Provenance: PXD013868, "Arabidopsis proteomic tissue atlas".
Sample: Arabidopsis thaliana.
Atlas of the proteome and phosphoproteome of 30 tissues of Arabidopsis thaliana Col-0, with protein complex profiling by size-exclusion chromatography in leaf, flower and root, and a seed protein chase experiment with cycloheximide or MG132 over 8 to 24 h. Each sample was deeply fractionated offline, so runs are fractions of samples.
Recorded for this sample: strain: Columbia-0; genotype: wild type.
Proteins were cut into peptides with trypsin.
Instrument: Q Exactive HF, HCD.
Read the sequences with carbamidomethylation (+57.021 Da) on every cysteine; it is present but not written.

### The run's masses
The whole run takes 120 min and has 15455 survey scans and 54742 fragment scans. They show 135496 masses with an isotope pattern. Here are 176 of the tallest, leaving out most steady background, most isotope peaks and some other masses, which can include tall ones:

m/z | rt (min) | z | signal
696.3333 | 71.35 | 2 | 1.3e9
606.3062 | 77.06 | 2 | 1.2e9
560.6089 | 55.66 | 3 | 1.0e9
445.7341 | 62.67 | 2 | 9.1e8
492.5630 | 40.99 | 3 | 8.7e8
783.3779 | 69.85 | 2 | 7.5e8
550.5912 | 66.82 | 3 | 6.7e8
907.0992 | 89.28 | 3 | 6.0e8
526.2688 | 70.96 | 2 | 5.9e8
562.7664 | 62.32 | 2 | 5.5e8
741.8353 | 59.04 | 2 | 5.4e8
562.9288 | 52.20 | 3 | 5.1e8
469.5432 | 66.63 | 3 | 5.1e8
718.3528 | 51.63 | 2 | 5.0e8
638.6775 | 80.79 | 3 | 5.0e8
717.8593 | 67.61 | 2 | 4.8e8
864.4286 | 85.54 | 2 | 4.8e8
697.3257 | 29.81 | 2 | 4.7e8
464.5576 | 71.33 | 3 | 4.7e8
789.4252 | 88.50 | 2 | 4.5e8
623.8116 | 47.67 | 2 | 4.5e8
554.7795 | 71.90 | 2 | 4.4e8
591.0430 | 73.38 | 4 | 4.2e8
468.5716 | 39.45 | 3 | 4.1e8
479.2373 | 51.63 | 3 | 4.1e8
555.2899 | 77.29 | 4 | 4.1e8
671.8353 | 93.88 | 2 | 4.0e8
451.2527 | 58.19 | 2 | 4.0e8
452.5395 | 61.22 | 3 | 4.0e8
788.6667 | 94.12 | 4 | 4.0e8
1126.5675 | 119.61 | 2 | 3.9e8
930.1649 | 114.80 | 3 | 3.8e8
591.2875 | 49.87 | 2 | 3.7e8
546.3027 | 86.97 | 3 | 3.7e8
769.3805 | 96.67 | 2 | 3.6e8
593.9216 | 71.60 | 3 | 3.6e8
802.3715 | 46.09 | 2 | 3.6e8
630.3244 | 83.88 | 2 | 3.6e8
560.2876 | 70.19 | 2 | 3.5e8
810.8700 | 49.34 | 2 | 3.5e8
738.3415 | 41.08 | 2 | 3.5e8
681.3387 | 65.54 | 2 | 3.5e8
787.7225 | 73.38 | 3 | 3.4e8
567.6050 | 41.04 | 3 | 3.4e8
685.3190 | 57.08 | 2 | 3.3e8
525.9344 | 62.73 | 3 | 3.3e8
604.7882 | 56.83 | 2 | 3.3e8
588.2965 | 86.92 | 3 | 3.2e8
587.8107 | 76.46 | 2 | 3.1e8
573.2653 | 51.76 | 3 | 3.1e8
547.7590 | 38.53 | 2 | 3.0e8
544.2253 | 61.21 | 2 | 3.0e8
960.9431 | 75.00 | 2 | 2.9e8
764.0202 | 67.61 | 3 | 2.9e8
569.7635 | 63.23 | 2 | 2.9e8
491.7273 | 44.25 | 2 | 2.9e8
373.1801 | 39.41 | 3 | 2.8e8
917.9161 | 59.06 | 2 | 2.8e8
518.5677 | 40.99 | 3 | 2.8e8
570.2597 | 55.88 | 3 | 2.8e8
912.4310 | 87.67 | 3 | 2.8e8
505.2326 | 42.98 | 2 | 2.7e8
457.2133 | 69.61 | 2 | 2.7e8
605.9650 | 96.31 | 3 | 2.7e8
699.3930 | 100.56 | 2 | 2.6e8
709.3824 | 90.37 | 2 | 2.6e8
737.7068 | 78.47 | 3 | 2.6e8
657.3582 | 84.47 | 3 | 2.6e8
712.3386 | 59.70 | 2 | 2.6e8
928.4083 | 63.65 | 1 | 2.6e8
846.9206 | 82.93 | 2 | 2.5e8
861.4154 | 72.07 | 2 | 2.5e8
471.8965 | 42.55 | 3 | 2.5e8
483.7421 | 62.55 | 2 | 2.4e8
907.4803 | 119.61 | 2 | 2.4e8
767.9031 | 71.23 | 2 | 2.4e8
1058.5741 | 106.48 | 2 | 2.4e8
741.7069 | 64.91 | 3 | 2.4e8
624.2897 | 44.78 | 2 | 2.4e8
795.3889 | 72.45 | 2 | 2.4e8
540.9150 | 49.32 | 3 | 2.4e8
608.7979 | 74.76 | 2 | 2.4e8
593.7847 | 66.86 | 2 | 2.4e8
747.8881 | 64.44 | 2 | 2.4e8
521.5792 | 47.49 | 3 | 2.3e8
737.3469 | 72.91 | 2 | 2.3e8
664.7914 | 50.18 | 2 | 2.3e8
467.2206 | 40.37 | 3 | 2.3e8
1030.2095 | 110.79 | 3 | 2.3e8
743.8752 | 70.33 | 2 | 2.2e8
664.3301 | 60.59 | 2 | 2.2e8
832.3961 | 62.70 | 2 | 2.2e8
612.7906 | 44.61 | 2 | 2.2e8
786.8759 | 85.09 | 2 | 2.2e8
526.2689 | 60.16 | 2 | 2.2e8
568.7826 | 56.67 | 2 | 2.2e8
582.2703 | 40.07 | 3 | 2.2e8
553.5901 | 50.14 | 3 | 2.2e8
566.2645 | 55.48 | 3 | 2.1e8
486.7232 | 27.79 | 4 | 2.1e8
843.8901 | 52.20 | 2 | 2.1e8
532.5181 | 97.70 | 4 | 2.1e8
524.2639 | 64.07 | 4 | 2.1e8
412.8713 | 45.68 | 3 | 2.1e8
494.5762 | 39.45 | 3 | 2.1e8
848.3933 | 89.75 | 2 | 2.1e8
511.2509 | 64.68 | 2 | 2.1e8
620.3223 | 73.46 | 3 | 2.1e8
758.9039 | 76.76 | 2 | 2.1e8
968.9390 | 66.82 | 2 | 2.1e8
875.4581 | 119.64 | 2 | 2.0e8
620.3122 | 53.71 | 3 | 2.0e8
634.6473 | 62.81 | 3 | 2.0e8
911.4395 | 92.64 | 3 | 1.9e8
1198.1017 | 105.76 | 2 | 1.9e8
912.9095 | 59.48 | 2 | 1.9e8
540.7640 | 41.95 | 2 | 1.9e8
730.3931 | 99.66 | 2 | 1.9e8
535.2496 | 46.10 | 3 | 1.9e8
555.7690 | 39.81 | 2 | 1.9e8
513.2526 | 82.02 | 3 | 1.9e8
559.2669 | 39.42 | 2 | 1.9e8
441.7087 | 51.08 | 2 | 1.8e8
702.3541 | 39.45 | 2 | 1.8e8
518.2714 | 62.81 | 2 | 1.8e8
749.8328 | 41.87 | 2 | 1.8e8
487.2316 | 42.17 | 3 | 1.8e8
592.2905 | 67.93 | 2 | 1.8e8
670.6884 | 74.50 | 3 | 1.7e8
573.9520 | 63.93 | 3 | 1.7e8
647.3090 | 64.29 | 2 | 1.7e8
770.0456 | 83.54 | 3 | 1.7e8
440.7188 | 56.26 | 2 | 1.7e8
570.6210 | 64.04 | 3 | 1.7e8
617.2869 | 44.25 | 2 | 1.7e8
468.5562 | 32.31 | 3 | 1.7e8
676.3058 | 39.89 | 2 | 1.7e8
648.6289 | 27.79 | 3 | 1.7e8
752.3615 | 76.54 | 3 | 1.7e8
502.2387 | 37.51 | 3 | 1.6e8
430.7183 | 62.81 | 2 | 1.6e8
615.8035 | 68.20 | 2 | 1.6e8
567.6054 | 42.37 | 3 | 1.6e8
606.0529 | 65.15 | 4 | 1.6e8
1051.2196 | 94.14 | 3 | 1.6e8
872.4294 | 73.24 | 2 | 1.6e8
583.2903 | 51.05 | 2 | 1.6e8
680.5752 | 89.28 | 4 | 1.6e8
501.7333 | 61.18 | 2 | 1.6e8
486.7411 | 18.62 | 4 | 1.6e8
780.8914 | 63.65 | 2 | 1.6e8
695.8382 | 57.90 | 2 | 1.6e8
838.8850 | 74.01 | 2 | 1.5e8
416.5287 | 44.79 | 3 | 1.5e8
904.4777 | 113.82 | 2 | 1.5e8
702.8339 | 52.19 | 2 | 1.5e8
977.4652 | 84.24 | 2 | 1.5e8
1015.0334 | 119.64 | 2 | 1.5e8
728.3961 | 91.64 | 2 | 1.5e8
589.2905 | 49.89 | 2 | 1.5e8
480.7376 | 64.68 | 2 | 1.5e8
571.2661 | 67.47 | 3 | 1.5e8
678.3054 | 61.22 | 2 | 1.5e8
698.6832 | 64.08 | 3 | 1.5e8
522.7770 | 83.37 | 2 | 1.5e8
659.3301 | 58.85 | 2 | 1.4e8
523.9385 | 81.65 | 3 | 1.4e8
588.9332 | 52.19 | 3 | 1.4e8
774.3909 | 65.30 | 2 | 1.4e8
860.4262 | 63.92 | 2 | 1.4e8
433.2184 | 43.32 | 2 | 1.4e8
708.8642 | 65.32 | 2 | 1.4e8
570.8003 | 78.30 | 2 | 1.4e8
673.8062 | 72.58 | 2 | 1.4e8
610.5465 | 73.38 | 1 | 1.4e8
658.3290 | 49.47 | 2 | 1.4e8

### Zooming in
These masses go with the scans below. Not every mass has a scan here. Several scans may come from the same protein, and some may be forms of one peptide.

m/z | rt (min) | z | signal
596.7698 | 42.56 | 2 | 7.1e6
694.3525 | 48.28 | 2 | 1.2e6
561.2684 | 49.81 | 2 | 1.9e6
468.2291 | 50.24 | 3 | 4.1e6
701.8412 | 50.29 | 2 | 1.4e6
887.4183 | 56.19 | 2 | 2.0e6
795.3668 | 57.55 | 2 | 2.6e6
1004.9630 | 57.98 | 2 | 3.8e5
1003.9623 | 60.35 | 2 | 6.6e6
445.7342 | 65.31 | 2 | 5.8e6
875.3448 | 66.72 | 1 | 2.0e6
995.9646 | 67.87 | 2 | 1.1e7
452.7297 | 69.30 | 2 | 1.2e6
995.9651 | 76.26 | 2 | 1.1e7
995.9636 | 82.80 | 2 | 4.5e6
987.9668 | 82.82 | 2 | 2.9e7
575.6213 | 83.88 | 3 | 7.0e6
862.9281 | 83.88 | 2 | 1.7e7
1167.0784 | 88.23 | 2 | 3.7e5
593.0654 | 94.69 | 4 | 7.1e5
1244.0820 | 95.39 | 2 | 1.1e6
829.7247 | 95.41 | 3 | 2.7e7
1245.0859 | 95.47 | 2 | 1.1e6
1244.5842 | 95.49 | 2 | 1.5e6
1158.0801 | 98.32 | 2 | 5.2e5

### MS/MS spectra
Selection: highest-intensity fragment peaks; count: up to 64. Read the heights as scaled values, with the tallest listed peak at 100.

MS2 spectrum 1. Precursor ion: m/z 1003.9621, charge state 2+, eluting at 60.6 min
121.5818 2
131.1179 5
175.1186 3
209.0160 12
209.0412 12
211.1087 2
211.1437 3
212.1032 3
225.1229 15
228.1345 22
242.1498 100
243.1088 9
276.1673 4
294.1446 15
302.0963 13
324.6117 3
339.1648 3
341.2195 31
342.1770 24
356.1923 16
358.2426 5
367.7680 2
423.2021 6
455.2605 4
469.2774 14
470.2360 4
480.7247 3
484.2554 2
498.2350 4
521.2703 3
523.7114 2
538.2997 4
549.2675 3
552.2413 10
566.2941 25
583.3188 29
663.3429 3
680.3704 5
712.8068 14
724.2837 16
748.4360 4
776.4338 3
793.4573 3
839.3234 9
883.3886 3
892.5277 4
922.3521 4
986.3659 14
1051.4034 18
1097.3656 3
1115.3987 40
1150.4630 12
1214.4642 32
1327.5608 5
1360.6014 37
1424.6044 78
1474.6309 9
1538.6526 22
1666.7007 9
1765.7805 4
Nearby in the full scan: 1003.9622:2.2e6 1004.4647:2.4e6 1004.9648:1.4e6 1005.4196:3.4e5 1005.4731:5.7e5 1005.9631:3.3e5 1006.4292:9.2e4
First choice: IQVQNPIVEM[+15.9949]DGDEM[+15.9949]TR
How sure: very strong
Source protein: Isocitrate dehydrogenase [NADP], chloroplastic/mitochondrial (At5g14590, Q8LPJ5)
Peaks accounted for: y1+ 175.1186 | int. PI 211.1437 | int. NP 212.1032 | b2-NH3+ 225.1229 | int. QV 228.1345 | b2+ 242.1498 | int. QN 243.1088 | y2+ 276.1673 | int. GDE 302.0963 | b3+ 341.2195 | int. VQN 342.1770 | int. QVQ 356.1923 | y3+ 423.2021 | b4+ 469.2774 | int. QVQN 470.2360 | y4+ 552.2413 | b5-NH3+ 566.2941 | b5+ 583.3188 | b6-NH3+ 663.3429 | b6+ 680.3704 | y12++ 712.8068 | y6+ 724.2837 | b7-NH3+ 776.4338 | b7+ 793.4573 | y7+ 839.3234 | y15++ 883.3886 | b8+ 892.5277 | y8-CH4SO+ 922.3521 | y8+ 986.3659 | y9-CH4SO+ 1051.4034 | y9+ 1115.3987 | y10-CH4SO+ 1150.4630 | y10+ 1214.4642 | y11+ 1327.5608 | y12-CH4SO+ 1360.6014 | y12+ 1424.6044 | y13+ 1538.6526 | y14+ 1666.7007 | y15+ 1765.7805

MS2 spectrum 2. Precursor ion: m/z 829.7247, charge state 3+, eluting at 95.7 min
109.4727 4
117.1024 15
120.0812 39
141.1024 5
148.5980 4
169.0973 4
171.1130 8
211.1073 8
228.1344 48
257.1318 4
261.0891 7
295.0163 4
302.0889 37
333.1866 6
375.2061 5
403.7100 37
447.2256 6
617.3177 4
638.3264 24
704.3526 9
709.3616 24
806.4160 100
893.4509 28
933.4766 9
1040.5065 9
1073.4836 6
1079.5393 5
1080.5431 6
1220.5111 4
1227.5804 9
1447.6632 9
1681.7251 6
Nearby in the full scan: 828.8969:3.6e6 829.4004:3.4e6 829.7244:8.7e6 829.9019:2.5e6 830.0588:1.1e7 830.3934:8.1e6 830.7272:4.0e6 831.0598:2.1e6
First choice: VQFTLEHAFGDSDFSPAGTFSAR
How sure: strong
Source protein: ER membrane protein complex subunit 10 (At1g65270, A0A654EWV8)
Peaks accounted for: F immonium 120.0812 | int. PA-CO 141.1024 | int. PA 169.0973 | b2-NH3+ 211.1073 | b2+ 228.1344 | y3+ 333.1866 | b3+ 375.2061 | y8++ 403.7100 | y9++ 447.2256 | y6+ 638.3264 | y7+ 709.3616 | y8+ 806.4160 | y9+ 893.4509 | y10+ 1040.5065 | b11-H2O+ 1227.5804 | b13+ 1447.6632 | b15+ 1681.7251

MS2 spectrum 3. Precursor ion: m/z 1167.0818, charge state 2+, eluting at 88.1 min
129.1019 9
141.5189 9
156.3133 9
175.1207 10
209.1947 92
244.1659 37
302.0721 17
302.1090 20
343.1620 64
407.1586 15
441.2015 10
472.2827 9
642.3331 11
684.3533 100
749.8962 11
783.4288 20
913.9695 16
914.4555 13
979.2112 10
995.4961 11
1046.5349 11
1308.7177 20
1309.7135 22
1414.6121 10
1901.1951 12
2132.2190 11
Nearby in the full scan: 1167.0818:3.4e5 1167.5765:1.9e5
First choice: VNEYPVSSM[+15.9949]PSDLIVPDDLPK as its M+2 isotope
How sure: strong
Source protein: RAF-like serine/threonine-protein kinase 24 (RAF24, O64768)
Peaks accounted for: y1-H2O+ 129.1019 | y2+ 244.1659 | b3+ 343.1620 | int. NEY 407.1586 | int. PDDL 441.2015 | y4+ 472.2827 | y6+ 684.3533 | y7+ 783.4288 | y12+ 1308.7177 | y12+ isotope 1309.7135

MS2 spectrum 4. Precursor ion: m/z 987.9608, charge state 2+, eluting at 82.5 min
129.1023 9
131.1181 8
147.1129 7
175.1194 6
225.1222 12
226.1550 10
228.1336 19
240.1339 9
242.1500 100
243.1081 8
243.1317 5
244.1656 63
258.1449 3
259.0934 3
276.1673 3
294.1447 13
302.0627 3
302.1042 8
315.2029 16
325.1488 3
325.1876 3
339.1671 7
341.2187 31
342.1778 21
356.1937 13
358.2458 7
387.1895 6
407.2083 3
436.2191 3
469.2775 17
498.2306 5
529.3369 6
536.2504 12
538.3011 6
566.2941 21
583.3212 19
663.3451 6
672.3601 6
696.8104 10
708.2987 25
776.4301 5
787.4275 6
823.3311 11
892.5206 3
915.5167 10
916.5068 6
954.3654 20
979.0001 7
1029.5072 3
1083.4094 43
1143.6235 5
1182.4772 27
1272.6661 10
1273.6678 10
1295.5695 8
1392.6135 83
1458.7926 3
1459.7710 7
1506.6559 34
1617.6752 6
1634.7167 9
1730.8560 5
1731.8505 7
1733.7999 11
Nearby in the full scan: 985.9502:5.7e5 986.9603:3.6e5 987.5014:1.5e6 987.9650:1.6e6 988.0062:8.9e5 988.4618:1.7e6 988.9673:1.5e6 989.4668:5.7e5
Compared with scan 1, this peptide measures about 32.00 Da lighter. Recurring here: that scan's b2+, b3+, b4+, b5+, b8+, y1+ and y2+. Shifted by that mass: that scan's y8+ to 954.3654, y9+ to 1083.4094, y10+ to 1182.4772, y11+ to 1295.5695, y12+ to 1392.6135.
First choice: IQVQNPIVEMDGDEMTR
How sure: strong
Source protein: Isocitrate dehydrogenase [NADP], chloroplastic/mitochondrial (At5g14590, Q8LPJ5)
Peaks accounted for: y1+ 175.1194 | b2-NH3+ 225.1222 | int. QV 228.1336 | b2+ 242.1500 | int. QN 243.1081 | y2+ 276.1673 | int. NPI 325.1876 | b3+ 341.2187 | int. VQN 342.1778 | int. QVQ 356.1937 | y3+ 407.2083 | b4+ 469.2775 | y4+ 536.2504 | b5-NH3+ 566.2941 | b5+ 583.3212 | b6-NH3+ 663.3451 | y12++ 696.8104 | y6+ 708.2987 | b7-NH3+ 776.4301 | y7+ 823.3311 | b8+ 892.5206 | y8+ 954.3654 | y9+ 1083.4094 | y10+ 1182.4772 | y11+ 1295.5695 | y12+ 1392.6135 | y13+ 1506.6559 | y14+ 1634.7167 | y15+ 1733.7999
Probable second peptide in the scan: GSLEESVEEVKEETLAPK, 2+, precursor 987.50. Ions: y1+ 147.1129 | y2+ 244.1656 | b3+ 258.1449 | y3+ 315.2029 | b4+ 387.1895 | y5+ 529.3369 | y8+ 915.5167 | y10+ 1143.6235 | y11+ 1272.6661

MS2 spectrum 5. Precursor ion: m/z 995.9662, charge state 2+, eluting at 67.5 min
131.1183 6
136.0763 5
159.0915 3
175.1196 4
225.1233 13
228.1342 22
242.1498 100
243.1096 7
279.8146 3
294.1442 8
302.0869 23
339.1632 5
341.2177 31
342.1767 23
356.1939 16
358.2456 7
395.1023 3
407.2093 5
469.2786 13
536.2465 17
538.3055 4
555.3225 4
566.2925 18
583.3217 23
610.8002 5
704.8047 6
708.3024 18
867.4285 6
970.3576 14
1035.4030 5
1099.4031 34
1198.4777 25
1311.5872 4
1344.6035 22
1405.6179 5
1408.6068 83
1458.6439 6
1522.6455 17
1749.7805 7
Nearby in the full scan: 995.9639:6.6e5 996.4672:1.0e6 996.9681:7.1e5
Relative to scan 1, this peptide measures about 15.99 Da lighter. Recurring here: that scan's b2+, b3+, b4+, b5+ and y1+. Shifted by that mass: scan 1's y3+ to 407.2093, y4+ to 536.2465, y6+ to 708.3024, y8+ to 970.3576, y9+ to 1099.4031.
First choice: IQVQNPIVEM[+15.9949]DGDEMTR
How sure: very strong
Source protein: Isocitrate dehydrogenase [NADP], chloroplastic/mitochondrial (At5g14590, Q8LPJ5)
Peaks accounted for: y1+ 175.1196 | b2-NH3+ 225.1233 | int. QV 228.1342 | b2+ 242.1498 | int. QN 243.1096 | b3+ 341.2177 | int. VQN 342.1767 | int. QVQ 356.1939 | y3+ 407.2093 | b4+ 469.2786 | y4+ 536.2465 | a5+ 555.3225 | b5-NH3+ 566.2925 | b5+ 583.3217 | y12++ 704.8047 | y6+ 708.3024 | y8+ 970.3576 | y9-CH4SO+ 1035.4030 | y9+ 1099.4031 | y10+ 1198.4777 | y12-CH4SO+ 1344.6035 | y12+ 1408.6068 | y13-CH4SO+ 1458.6439 | y13+ 1522.6455 | y15+ 1749.7805

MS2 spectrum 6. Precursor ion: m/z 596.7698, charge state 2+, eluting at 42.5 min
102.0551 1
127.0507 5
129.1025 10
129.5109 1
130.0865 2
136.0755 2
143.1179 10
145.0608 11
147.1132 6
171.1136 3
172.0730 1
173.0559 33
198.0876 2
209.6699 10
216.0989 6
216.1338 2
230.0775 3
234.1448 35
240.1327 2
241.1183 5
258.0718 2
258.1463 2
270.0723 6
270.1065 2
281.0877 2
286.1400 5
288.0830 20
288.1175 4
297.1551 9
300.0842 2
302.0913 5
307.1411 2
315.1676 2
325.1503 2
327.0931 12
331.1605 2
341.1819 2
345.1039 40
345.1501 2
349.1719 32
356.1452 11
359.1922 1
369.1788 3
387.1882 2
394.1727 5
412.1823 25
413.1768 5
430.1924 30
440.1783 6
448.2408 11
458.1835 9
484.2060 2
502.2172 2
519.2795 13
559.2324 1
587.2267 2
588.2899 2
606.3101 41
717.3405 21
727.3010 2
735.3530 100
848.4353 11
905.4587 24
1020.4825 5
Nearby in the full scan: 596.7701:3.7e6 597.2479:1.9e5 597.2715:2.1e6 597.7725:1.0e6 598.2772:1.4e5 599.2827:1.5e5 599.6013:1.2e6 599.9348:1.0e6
First choice: DGDGIESAVDSK
How sure: very strong
Source protein: WPP domain-containing protein 1 (WPP1, Q9FMH6)
Peaks accounted for: E immonium 102.0551 | y1-H2O+ 129.1025 | y1-NH3+ 130.0865 | int. GI-CO 143.1179 | a2+ 145.0608 | y1+ 147.1132 | int. GI 171.1136 | b2+ 173.0559 | y2-H2O+ 216.1338 | int. GDG 230.0775 | y2+ 234.1448 | int. SAV-H2O 240.1327 | int. SAV 258.1463 | b3-H2O+ 270.0723 | int. ESA-H2O 270.1065 | int. DGI 286.1400 | b3+ 288.0830 | int. ESA 288.1175 | b4-H2O+ 327.0931 | y3-H2O+ 331.1605 | b4+ 345.1039 | y3+ 349.1719 | int. GIES 387.1882 | a5+ 430.1924 | b5-H2O+ 440.1783 | y4+ 448.2408 | b5+ 458.1835 | y5+ 519.2795 | a6+ 559.2324 | b6+ 587.2267 | y6+ 606.3101 | y7-H2O+ 717.3405 | y7+ 735.3530 | y8+ 848.4353 | y9+ 905.4587 | y10+ 1020.4825

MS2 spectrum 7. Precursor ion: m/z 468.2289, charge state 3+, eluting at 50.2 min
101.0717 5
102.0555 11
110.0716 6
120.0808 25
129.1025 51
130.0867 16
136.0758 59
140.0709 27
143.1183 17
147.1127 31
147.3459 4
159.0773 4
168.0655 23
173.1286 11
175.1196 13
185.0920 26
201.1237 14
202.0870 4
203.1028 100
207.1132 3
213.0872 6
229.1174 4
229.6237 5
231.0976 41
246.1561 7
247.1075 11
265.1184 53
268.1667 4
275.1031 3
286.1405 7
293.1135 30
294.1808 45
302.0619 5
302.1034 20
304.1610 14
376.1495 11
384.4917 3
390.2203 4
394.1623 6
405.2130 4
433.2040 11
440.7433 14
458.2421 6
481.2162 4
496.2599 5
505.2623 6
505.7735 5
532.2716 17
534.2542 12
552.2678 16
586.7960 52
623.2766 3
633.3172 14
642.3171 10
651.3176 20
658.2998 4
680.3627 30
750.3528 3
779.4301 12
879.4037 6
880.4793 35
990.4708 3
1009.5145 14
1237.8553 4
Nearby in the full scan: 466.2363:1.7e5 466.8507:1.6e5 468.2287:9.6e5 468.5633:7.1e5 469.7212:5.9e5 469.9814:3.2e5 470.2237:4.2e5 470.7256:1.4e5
First choice: TEYETVKEEFK
How sure: very strong
Source protein: Pentatricopeptide repeat-containing protein At5g46580, chloroplastic (At5g46580, Q9LS25)
Peaks accounted for: E immonium 102.0555 | F immonium 120.0808 | y1-H2O+ 129.1025 | y1-NH3+ 130.0867 | Y immonium 136.0758 | y1+ 147.1127 | int. TV-CO 173.1286 | int. TV 201.1237 | a2+ 203.1028 | b2-H2O+ 213.0872 | b2+ 231.0976 | int. EY-CO 265.1184 | int. EY-H2O 275.1031 | int. EY 293.1135 | y2+ 294.1808 | b3-H2O+ 376.1495 | y6++ 390.2203 | b3+ 394.1623 | y3-H2O+ 405.2130 | y7++ 440.7433 | y8-H2O++ 496.2599 | y8++ 505.2623 | y4-H2O+ 534.2542 | y4+ 552.2678 | y9++ 586.7960 | y10-H2O++ 642.3171 | y10++ 651.3176 | y5+ 680.3627 | y6+ 779.4301 | y7+ 880.4793 | y8+ 1009.5145
Probable second peptide in the scan: AVDKDELTVEER, 3+, precursor 468.57. Ions: y1+ 175.1196 | b3+ 286.1405 | y2+ 304.1610 | y3+ 433.2040 | y4+ 532.2716 | y5+ 633.3172 | y8+ 990.4708

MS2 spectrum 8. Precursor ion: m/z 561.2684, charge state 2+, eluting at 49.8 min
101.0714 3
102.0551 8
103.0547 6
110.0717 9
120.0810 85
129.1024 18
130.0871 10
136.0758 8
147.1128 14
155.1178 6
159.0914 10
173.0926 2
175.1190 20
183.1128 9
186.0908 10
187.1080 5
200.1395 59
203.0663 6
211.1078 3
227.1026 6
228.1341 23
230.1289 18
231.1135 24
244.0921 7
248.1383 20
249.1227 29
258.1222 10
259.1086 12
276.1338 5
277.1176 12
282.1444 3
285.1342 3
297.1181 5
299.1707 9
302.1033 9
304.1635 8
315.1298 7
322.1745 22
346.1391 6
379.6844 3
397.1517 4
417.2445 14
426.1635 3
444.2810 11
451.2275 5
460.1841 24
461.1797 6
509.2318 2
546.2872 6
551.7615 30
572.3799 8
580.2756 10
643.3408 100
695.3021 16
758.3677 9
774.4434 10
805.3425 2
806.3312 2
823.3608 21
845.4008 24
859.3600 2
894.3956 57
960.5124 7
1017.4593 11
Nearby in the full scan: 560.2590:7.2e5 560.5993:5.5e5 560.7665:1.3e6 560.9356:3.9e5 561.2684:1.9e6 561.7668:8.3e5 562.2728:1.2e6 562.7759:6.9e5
First choice: NLAQDEFER
How sure: strong
Source protein: RAF-like serine/threonine-protein kinase 24 (RAF24, O64768)
Peaks accounted for: Q immonium 101.0714 | E immonium 102.0551 | F immonium 120.0810 | y1+ 175.1190 | a2+ 200.1395 | b2-NH3+ 211.1078 | b2+ 228.1341 | b3-NH3+ 282.1444 | b3+ 299.1707 | y2+ 304.1635 | int. AQD 315.1298 | y3+ 451.2275 | y4+ 580.2756 | y5+ 695.3021 | y6-H2O+ 805.3425 | y6-NH3+ 806.3312 | y6+ 823.3608 | y7+ 894.3956

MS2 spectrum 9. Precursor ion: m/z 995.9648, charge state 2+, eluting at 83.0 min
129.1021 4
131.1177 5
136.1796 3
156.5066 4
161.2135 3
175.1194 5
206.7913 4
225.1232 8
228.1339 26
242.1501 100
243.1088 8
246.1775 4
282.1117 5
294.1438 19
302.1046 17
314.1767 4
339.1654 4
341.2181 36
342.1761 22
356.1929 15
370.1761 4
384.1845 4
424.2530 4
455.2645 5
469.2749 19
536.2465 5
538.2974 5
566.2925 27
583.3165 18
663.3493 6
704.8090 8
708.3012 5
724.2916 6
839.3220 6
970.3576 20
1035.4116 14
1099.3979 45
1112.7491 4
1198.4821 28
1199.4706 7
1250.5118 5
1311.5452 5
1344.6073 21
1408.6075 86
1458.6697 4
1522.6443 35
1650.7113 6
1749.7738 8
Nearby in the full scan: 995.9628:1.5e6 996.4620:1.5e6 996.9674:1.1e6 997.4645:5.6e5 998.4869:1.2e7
Same precursor as scan 5, but 15 min later. A modification may sit on another residue here, which would move the fragments between the two sites. Shared peaks include that scan's y1+, y8+, y9+, y10+, y12+, y12++, y13+ and y15+.
First choice: IQVQNPIVEMDGDEM[+15.9949]TR
How sure: moderate
Not ruled out: IQVQNPIVEM[+15.9949]DGDEMTR [very weak]
The peaks do not settle the modification site.
Source protein: Isocitrate dehydrogenase [NADP], chloroplastic/mitochondrial (At5g14590, Q8LPJ5)
Fragments explained for the first candidate: y1+ 175.1194 | b2-NH3+ 225.1232 | int. QV 228.1339 | b2+ 242.1501 | int. QN 243.1088 | b3+ 341.2181 | int. VQN 342.1761 | int. QVQ 356.1929 | int. NPIV 424.2530 | b4+ 469.2749 | b5-NH3+ 566.2925 | b5+ 583.3165 | b6-NH3+ 663.3493 | y12++ 704.8090 | y6+ 724.2916 | y7+ 839.3220 | y8+ 970.3576 | y9+ 1099.3979 | y10+ 1198.4821 | y11+ 1311.5452 | y12-CH4SO+ 1344.6073 | y12+ 1408.6075 | y13+ 1522.6443 | y14+ 1650.7113 | y15+ 1749.7738

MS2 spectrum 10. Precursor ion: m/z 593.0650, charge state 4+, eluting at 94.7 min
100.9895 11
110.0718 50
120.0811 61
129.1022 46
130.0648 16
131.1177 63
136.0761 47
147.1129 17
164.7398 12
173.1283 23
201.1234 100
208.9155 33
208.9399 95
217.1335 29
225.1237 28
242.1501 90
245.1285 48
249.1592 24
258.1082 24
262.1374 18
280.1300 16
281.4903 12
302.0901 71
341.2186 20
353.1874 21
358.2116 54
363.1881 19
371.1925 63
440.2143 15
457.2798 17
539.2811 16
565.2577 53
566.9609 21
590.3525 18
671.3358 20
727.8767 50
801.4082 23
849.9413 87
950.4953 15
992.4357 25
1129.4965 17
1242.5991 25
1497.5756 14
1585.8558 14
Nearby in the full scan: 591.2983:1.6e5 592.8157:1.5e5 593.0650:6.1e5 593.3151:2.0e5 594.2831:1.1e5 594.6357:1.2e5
First choice: LQEVSLPFLVLHGDDDKVTDK as its M+1 isotope
How sure: very strong
Source protein: Serine aminopeptidase S33 domain-containing protein (At2g39410, A0A178VVQ7)
Peaks accounted for: H immonium 110.0718 | F immonium 120.0811 | y1-H2O+ 129.1022 | y1+ 147.1129 | int. SL-CO 173.1283 | int. SL 201.1234 | int. PF-CO 217.1335 | b2-NH3+ 225.1237 | b2+ 242.1501 | int. PF 245.1285 | int. QE 258.1082 | y2+ 262.1374 | y6++ 353.1874 | int. LPF 358.2116 | y3+ 363.1881 | b3+ 371.1925 | int. PFLV 457.2798 | b5-H2O+ 539.2811 | y10++ 565.2577 | y15+++ 566.9609 | y5+ 590.3525 | y12++ 671.3358 | y13++ 727.8767 | y14++ 801.4082 | y15++ 849.9413 | y9+ 992.4357 | y10+ 1129.4965 | y11+ 1242.5991

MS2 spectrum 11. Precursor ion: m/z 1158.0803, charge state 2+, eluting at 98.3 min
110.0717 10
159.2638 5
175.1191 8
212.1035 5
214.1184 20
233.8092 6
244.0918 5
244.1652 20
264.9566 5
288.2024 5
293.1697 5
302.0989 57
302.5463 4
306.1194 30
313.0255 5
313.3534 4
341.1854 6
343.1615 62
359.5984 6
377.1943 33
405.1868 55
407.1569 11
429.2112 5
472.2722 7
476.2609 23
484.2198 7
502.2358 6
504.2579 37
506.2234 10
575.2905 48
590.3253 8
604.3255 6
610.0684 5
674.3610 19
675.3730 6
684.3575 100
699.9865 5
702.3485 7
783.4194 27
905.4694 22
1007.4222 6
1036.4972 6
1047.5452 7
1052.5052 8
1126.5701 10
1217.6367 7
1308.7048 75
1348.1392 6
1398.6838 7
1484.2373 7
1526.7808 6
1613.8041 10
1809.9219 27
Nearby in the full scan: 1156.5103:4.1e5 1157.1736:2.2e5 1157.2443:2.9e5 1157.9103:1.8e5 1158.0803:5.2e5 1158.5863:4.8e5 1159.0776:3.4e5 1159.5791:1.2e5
First choice: VNEYPVSSMPSDLIVPDDLPK
How sure: very strong
Source protein: RAF-like serine/threonine-protein kinase 24 (RAF24, O64768)
Peaks accounted for: b2+ 214.1184 | int. NE 244.0918 | y2+ 244.1652 | b3+ 343.1615 | int. NEY 407.1569 | y4+ 472.2722 | int. PVSSM 502.2358 | b4+ 506.2234 | y6+ 684.3575 | b6+ 702.3485 | y7+ 783.4194 | y17++ 905.4694 | y12+ 1308.7048 | y14+ 1526.7808 | y15+ 1613.8041 | y17+ 1809.9219

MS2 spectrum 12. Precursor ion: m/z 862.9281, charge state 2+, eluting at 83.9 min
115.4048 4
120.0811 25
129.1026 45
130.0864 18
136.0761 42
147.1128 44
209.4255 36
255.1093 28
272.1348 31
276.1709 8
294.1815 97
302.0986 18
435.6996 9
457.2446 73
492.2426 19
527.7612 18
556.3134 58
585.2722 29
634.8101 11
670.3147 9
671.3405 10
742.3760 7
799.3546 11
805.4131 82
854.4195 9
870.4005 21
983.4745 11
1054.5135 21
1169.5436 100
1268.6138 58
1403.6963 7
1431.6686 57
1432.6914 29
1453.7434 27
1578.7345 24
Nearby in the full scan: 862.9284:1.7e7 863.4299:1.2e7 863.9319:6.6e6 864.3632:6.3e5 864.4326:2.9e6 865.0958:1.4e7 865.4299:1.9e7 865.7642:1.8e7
First choice: DRPTAEEALADVYFK
How sure: very strong
Source protein: Mitogen-activated protein kinase 16 (MPK16, Q8W4J2)
Peaks accounted for: F immonium 120.0811 | y1-H2O+ 129.1026 | y1-NH3+ 130.0864 | Y immonium 136.0761 | y1+ 147.1128 | b2-NH3+ 255.1093 | b2+ 272.1348 | y2-H2O+ 276.1709 | y2+ 294.1815 | b8++ 435.6996 | y3+ 457.2446 | b9++ 492.2426 | b10++ 527.7612 | y4+ 556.3134 | b11++ 585.2722 | b12++ 634.8101 | b6+ 670.3147 | y5+ 671.3405 | y6+ 742.3760 | b7+ 799.3546 | y14++ 805.4131 | precursor-NH3++ 854.4195 | b8+ 870.4005 | b9+ 983.4745 | b10+ 1054.5135 | b11+ 1169.5436 | b12+ 1268.6138 | b13+ 1431.6686 | b14+ 1578.7345

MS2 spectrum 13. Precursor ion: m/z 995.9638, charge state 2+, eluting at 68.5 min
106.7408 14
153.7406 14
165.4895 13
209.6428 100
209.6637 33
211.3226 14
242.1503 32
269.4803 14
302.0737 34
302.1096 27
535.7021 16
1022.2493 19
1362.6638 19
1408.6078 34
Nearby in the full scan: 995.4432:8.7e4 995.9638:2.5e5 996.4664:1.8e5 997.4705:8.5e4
First choice: IQVQNPIVEM[+15.9949]DGDEMTR
How sure: very weak
Not ruled out: IQVQNPIVEMDGDEM[+15.9949]TR [very weak]
The peaks do not settle the modification site.
Source protein: Isocitrate dehydrogenase [NADP], chloroplastic/mitochondrial (At5g14590, Q8LPJ5), if the peptide is right
Fragments explained for the first candidate: b2+ 242.1503 | y12+ 1408.6078

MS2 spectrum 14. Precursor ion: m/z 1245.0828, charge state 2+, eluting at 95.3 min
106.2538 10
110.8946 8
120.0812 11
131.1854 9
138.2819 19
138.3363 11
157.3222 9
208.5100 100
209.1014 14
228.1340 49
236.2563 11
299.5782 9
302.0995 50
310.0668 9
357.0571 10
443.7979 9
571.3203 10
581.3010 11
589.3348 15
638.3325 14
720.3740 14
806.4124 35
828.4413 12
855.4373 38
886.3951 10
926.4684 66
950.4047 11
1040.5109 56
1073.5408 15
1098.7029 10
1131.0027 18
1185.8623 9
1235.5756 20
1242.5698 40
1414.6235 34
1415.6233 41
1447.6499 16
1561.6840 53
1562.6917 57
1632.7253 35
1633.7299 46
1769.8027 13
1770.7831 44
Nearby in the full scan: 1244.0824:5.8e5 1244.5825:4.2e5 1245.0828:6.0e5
First choice: VQFTLEHAFGDSDFSPAGTFSAR as its M+2 isotope
How sure: very strong
Source protein: ER membrane protein complex subunit 10 (At1g65270, A0A654EWV8)
Peaks accounted for: F immonium 120.0812 | int. HA 209.1014 | b2+ 228.1340 | b5-H2O+ 571.3203 | y5+ 581.3010 | b5+ 589.3348 | y6+ 638.3325 | y8+ 806.4124 | b7+ 855.4373 | b8+ 926.4684 | y10+ 1040.5109 | b9+ 1073.5408 | precursor-NH3++ 1235.5756 | y12+ 1242.5698 | y14+ 1414.6235 | y14+ isotope 1415.6233 | b13+ 1447.6499 | y15+ 1561.6840 | y15+ isotope 1562.6917 | y16+ 1632.7253 | y16+ isotope 1633.7299 | y17+ 1769.8027

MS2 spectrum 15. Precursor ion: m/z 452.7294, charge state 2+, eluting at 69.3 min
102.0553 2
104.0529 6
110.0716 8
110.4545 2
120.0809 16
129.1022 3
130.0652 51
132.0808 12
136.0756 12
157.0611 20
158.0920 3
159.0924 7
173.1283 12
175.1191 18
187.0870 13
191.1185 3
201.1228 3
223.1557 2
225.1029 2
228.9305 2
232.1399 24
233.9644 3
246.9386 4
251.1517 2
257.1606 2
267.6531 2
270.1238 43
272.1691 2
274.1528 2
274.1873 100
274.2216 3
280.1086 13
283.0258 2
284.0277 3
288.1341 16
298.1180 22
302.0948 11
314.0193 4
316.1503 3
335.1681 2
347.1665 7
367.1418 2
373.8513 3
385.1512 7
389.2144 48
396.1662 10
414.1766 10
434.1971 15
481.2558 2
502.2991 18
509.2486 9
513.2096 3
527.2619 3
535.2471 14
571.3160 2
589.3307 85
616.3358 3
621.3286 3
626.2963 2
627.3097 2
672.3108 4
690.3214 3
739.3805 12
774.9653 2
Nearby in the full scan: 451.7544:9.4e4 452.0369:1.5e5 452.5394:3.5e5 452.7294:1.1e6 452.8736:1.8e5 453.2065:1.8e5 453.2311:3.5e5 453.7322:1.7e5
First choice: EWSLDVR
How sure: strong
Source protein: Pentatricopeptide repeat-containing protein At5g46580, chloroplastic (At5g46580, Q9LS25)
Peaks accounted for: a1+ 102.0553 | y1-NH3+ 158.0920 | W immonium 159.0924 | int. SL-CO 173.1283 | y1+ 175.1191 | int. SL 201.1228 | y2-NH3+ 257.1606 | y2+ 274.1873 | a2+ 288.1341 | b2-H2O+ 298.1180 | int. SLD 316.1503 | b3-H2O+ 385.1512 | y3+ 389.2144 | y4+ 502.2991 | y5-H2O+ 571.3160 | y5+ 589.3307

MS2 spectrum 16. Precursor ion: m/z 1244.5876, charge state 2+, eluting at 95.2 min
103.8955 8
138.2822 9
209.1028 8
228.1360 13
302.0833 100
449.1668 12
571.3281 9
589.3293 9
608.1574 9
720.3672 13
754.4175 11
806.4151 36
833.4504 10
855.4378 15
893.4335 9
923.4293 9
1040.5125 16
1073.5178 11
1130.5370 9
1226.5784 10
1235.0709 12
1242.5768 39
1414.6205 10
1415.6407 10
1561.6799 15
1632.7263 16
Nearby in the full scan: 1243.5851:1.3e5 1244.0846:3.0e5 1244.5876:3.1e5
First choice: VQFTLEHAFGDSDFSPAGTFSAR as its M+1 isotope
How sure: strong
Source protein: ER membrane protein complex subunit 10 (At1g65270, A0A654EWV8)
Peaks accounted for: int. HA 209.1028 | b2+ 228.1360 | b5-H2O+ 571.3281 | b5+ 589.3293 | y8+ 806.4151 | b7+ 855.4378 | y9+ 893.4335 | y10+ 1040.5125 | y21++ 1130.5370 | precursor-H2O++ 1235.0709 | y12+ 1242.5768 | y14+ 1414.6205 | y15+ 1561.6799 | y16+ 1632.7263

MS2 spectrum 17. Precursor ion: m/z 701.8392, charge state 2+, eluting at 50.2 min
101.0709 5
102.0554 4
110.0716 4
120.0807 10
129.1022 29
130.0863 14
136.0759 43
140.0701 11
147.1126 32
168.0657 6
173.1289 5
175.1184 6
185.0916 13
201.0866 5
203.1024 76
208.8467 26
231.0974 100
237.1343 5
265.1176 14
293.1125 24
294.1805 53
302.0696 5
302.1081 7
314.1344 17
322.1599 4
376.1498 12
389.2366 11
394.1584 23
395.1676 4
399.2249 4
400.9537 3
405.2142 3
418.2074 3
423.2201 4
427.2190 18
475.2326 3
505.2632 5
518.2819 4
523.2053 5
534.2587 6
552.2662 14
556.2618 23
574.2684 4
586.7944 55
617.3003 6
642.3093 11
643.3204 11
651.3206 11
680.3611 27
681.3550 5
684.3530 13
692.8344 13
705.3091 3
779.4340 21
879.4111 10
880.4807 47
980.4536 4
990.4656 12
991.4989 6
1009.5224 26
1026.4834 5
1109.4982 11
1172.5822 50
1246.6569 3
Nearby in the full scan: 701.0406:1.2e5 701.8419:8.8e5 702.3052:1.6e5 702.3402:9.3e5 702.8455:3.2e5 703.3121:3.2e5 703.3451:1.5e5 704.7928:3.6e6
The same neutral mass as scan 7, in a different charge state and at about the same time. Recurring here: that scan's y4+, y5+, y6+, y7+, y8+, y8++, y9++ and y10++.
First choice: TEYETVKEEFK
How sure: very strong
Source protein: Pentatricopeptide repeat-containing protein At5g46580, chloroplastic (At5g46580, Q9LS25)
Peaks accounted for: E immonium 102.0554 | F immonium 120.0807 | y1-H2O+ 129.1022 | y1-NH3+ 130.0863 | Y immonium 136.0759 | y1+ 147.1126 | a2+ 203.1024 | b2+ 231.0974 | int. EY-CO 265.1176 | int. EY 293.1125 | y2+ 294.1805 | b3-H2O+ 376.1498 | b3+ 394.1584 | y3-H2O+ 405.2142 | y3+ 423.2201 | y8++ 505.2632 | b4+ 523.2053 | y4-H2O+ 534.2587 | y4+ 552.2662 | y9++ 586.7944 | y10-H2O++ 642.3093 | y10++ 651.3206 | y5+ 680.3611 | precursor-H2O++ 692.8344 | b6-H2O+ 705.3091 | y6+ 779.4340 | y7+ 880.4807 | b8+ 980.4536 | y8-H2O+ 991.4989 | y8+ 1009.5224 | b9+ 1109.4982 | y9+ 1172.5822

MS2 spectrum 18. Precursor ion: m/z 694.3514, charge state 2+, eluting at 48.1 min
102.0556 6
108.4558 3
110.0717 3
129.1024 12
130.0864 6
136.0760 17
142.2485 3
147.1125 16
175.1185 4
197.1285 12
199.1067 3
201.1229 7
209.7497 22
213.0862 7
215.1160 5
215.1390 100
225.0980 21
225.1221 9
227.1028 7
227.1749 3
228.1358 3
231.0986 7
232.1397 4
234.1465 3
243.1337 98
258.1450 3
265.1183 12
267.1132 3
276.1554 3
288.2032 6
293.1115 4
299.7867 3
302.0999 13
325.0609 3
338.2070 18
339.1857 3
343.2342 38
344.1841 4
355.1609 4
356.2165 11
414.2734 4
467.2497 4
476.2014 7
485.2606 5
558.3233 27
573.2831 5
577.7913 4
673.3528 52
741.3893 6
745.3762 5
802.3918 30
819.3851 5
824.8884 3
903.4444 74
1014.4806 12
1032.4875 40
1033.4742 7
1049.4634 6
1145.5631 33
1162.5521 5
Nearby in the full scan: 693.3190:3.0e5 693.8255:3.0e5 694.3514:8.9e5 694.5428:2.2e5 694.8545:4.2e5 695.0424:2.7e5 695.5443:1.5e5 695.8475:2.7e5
First choice: EILETEN[+0.9840]GSAPVK
How sure: very strong
Source protein: Ubiquitin carboxyl-terminal hydrolase 23 (UBP23, Q9FPS4)
Peaks accounted for: a1+ 102.0556 | y1-H2O+ 129.1024 | y1-NH3+ 130.0864 | y1+ 147.1125 | int. PV 197.1285 | int. ET-H2O 213.0862 | a2+ 215.1390 | b2-H2O+ 225.1221 | int. IL 227.1749 | int. ET 231.0986 | b2+ 243.1337 | int. EN[+0.9840]G 302.0999 | b3-H2O+ 338.2070 | y3+ 343.2342 | int. LET 344.1841 | b3+ 356.2165 | y4+ 414.2734 | b4-H2O+ 467.2497 | b4+ 485.2606 | y6+ 558.3233 | y11++ 573.2831 | y7+ 673.3528 | y8+ 802.3918 | y9+ 903.4444 | y10-H2O+ 1014.4806 | y10+ 1032.4875 | y11+ 1145.5631

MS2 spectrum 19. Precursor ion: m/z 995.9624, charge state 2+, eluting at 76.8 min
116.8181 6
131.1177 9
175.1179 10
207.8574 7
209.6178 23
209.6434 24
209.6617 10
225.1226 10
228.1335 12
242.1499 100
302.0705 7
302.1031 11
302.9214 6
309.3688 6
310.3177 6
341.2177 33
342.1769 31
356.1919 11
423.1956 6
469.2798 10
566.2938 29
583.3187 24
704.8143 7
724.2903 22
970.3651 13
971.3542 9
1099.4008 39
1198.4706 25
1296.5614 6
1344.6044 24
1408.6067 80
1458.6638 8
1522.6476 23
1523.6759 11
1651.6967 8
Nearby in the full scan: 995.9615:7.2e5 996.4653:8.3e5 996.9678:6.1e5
The same precursor as scan 5, but 9 min later. A modification may sit on another residue here, which would move the fragments between the two sites. Recurring here: that scan's b5+, y1+, y8+, y9+, y10+, y12+, y12++ and y13+.
First choice: IQVQNPIVEMDGDEM[+15.9949]TR
How sure: very strong
Source protein: Isocitrate dehydrogenase [NADP], chloroplastic/mitochondrial (At5g14590, Q8LPJ5)
Peaks accounted for: y1+ 175.1179 | b2-NH3+ 225.1226 | int. QV 228.1335 | b2+ 242.1499 | b3+ 341.2177 | int. VQN 342.1769 | int. QVQ 356.1919 | y3+ 423.1956 | b4+ 469.2798 | b5-NH3+ 566.2938 | b5+ 583.3187 | y12++ 704.8143 | y6+ 724.2903 | y8+ 970.3651 | y9+ 1099.4008 | y10+ 1198.4706 | y12-CH4SO+ 1344.6044 | y12+ 1408.6067 | y13+ 1522.6476

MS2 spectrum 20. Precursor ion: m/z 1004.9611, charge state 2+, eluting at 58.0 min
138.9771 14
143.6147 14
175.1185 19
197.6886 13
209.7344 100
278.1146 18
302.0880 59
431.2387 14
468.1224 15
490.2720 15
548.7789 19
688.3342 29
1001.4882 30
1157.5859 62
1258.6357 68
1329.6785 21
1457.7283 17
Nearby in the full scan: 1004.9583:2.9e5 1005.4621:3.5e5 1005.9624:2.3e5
First choice: YNNCGAATGVEALEQQQR
How sure: very strong
Source protein: Mitogen-activated protein kinase 16 (MPK16, Q8W4J2)
Peaks accounted for: y1+ 175.1185 | b2+ 278.1146 | y3+ 431.2387 | y5+ 688.3342 | y8+ 1001.4882 | y10+ 1157.5859 | y11+ 1258.6357 | y12+ 1329.6785 | y14+ 1457.7283

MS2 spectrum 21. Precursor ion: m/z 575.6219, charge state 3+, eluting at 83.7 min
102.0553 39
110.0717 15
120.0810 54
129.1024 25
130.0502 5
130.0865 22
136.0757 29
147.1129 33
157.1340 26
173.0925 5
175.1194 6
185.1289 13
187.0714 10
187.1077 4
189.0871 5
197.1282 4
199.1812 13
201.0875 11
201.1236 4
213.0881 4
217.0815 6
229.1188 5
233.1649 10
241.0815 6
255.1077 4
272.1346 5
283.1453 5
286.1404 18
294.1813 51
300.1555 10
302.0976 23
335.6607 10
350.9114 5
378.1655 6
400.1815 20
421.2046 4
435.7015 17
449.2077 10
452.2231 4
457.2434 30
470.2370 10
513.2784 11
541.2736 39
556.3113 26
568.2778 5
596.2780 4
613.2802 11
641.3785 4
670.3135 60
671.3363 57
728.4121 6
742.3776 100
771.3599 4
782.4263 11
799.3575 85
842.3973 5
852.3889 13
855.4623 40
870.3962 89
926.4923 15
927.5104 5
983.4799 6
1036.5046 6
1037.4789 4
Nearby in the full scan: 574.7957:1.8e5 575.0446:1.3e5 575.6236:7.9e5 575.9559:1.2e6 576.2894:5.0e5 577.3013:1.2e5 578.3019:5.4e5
The same neutral mass as scan 12, at another charge and at about the same time. The peaks in common include that scan's b8++, b9+, y1+, y2+, y3+, y4+, y5+ and y6+.
First choice: DRPTAEEALADVYFK
How sure: very strong
Source protein: Mitogen-activated protein kinase 16 (MPK16, Q8W4J2)
Peaks accounted for: E immonium 102.0553 | F immonium 120.0810 | y1-H2O+ 129.1024 | y1-NH3+ 130.0865 | Y immonium 136.0757 | y1+ 147.1129 | int. AL-CO 157.1340 | int. TA 173.0925 | int. AL 185.1289 | int. AD 187.0714 | int. AE 201.0875 | b2-NH3+ 255.1077 | b2+ 272.1346 | int. ADV 286.1404 | y2+ 294.1813 | int. LAD 300.1555 | b6++ 335.6607 | int. DVY 378.1655 | b7++ 400.1815 | b8++ 435.7015 | b4-H2O+ 452.2231 | y3+ 457.2434 | b4+ 470.2370 | a5+ 513.2784 | b5+ 541.2736 | y4+ 556.3113 | b6+ 670.3135 | y5+ 671.3363 | y6+ 742.3776 | a7+ 771.3599 | b7+ 799.3575 | a8+ 842.3973 | b8-H2O+ 852.3889 | y7+ 855.4623 | b8+ 870.3962 | y8+ 926.4923 | b9+ 983.4799 | b10-H2O+ 1036.5046 | b10-NH3+ 1037.4789

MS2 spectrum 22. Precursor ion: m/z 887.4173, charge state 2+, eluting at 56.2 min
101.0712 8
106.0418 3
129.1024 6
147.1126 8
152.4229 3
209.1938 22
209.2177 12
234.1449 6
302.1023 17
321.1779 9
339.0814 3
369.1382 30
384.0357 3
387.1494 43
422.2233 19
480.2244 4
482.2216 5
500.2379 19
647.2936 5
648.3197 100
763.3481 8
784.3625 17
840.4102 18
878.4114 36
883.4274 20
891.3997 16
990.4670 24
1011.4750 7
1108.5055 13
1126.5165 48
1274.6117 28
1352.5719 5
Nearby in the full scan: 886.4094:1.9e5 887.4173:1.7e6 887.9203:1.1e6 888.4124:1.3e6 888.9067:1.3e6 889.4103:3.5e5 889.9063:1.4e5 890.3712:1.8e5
First choice: EEQIFHVQDPETSSK
How sure: very strong
Source protein: RAF-like serine/threonine-protein kinase 24 (RAF24, O64768)
Peaks accounted for: Q immonium 101.0712 | y1-H2O+ 129.1024 | y1+ 147.1126 | y2+ 234.1449 | y3+ 321.1779 | b3-H2O+ 369.1382 | b3+ 387.1494 | y4+ 422.2233 | b4-H2O+ 482.2216 | b4+ 500.2379 | b5+ 647.2936 | y6+ 648.3197 | y7+ 763.3481 | b6+ 784.3625 | precursor-H2O++ 878.4114 | b7+ 883.4274 | y8+ 891.3997 | y9+ 990.4670 | b8+ 1011.4750 | b9-H2O+ 1108.5055 | b9+ 1126.5165 | y11+ 1274.6117

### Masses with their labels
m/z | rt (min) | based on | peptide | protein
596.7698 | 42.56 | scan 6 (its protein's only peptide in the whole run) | DGDGIESAVDSK | WPP1 (rests on one peptide)
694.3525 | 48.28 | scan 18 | EILETEN[+0.9840]GSAPVK | UBP23
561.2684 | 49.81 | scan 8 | NLAQDEFER | RAF24
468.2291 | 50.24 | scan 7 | TEYETVKEEFK | At5g46580
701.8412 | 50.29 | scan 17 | TEYETVKEEFK | At5g46580
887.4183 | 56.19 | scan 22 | EEQIFHVQDPETSSK | RAF24
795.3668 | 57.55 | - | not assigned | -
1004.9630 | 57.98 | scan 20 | YNNCGAATGVEALEQQQR | MPK16
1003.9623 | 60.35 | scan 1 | IQVQNPIVEM[+15.9949]DGDEM[+15.9949]TR | At5g14590
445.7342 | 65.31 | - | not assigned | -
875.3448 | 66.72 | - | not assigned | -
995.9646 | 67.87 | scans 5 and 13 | IQVQNPIVEM[+15.9949]DGDEMTR | At5g14590
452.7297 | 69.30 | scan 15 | EWSLDVR | At5g46580
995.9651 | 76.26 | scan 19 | IQVQNPIVEMDGDEM[+15.9949]TR | At5g14590
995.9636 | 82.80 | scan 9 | IQVQNPIVEMDGDEM[+15.9949]TR (site uncertain) | At5g14590
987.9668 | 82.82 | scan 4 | IQVQNPIVEMDGDEMTR | At5g14590
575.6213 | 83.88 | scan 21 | DRPTAEEALADVYFK | MPK16
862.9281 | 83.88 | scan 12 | DRPTAEEALADVYFK | MPK16
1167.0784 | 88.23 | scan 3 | VNEYPVSSM[+15.9949]PSDLIVPDDLPK as its M+2 isotope | RAF24
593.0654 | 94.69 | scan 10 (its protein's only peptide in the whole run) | LQEVSLPFLVLHGDDDKVTDK as its M+1 isotope | Serine aminopeptidase S33 domain-containing protein (A0A178VVQ7) (rests on one peptide)
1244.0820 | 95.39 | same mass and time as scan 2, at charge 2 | VQFTLEHAFGDSDFSPAGTFSAR | ER membrane protein complex subunit 10 (A0A654EWV8)
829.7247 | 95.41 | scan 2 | VQFTLEHAFGDSDFSPAGTFSAR | ER membrane protein complex subunit 10 (A0A654EWV8)
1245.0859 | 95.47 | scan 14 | VQFTLEHAFGDSDFSPAGTFSAR as its M+2 isotope | ER membrane protein complex subunit 10 (A0A654EWV8)
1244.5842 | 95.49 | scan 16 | VQFTLEHAFGDSDFSPAGTFSAR as its M+1 isotope | ER membrane protein complex subunit 10 (A0A654EWV8)
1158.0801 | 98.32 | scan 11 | VNEYPVSSMPSDLIVPDDLPK | RAF24

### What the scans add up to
- Scans 3, 8, 11 and 22: 3 peptides of RAF-like serine/threonine-protein kinase 24 (RAF24, O64768). These scans cover residues 451-465, 506-526 and 851-859 of its 1257 residues.
- Scans 7, 15 and 17: 2 peptides of Pentatricopeptide repeat-containing protein At5g46580, chloroplastic (At5g46580, Q9LS25). These scans cover residues 547-557 and 611-617 of its 711 residues.
- Scans 12, 20 and 21: 2 peptides of Mitogen-activated protein kinase 16 (MPK16, Q8W4J2). These scans cover residues 303-317 and 489-506 of its 567 residues.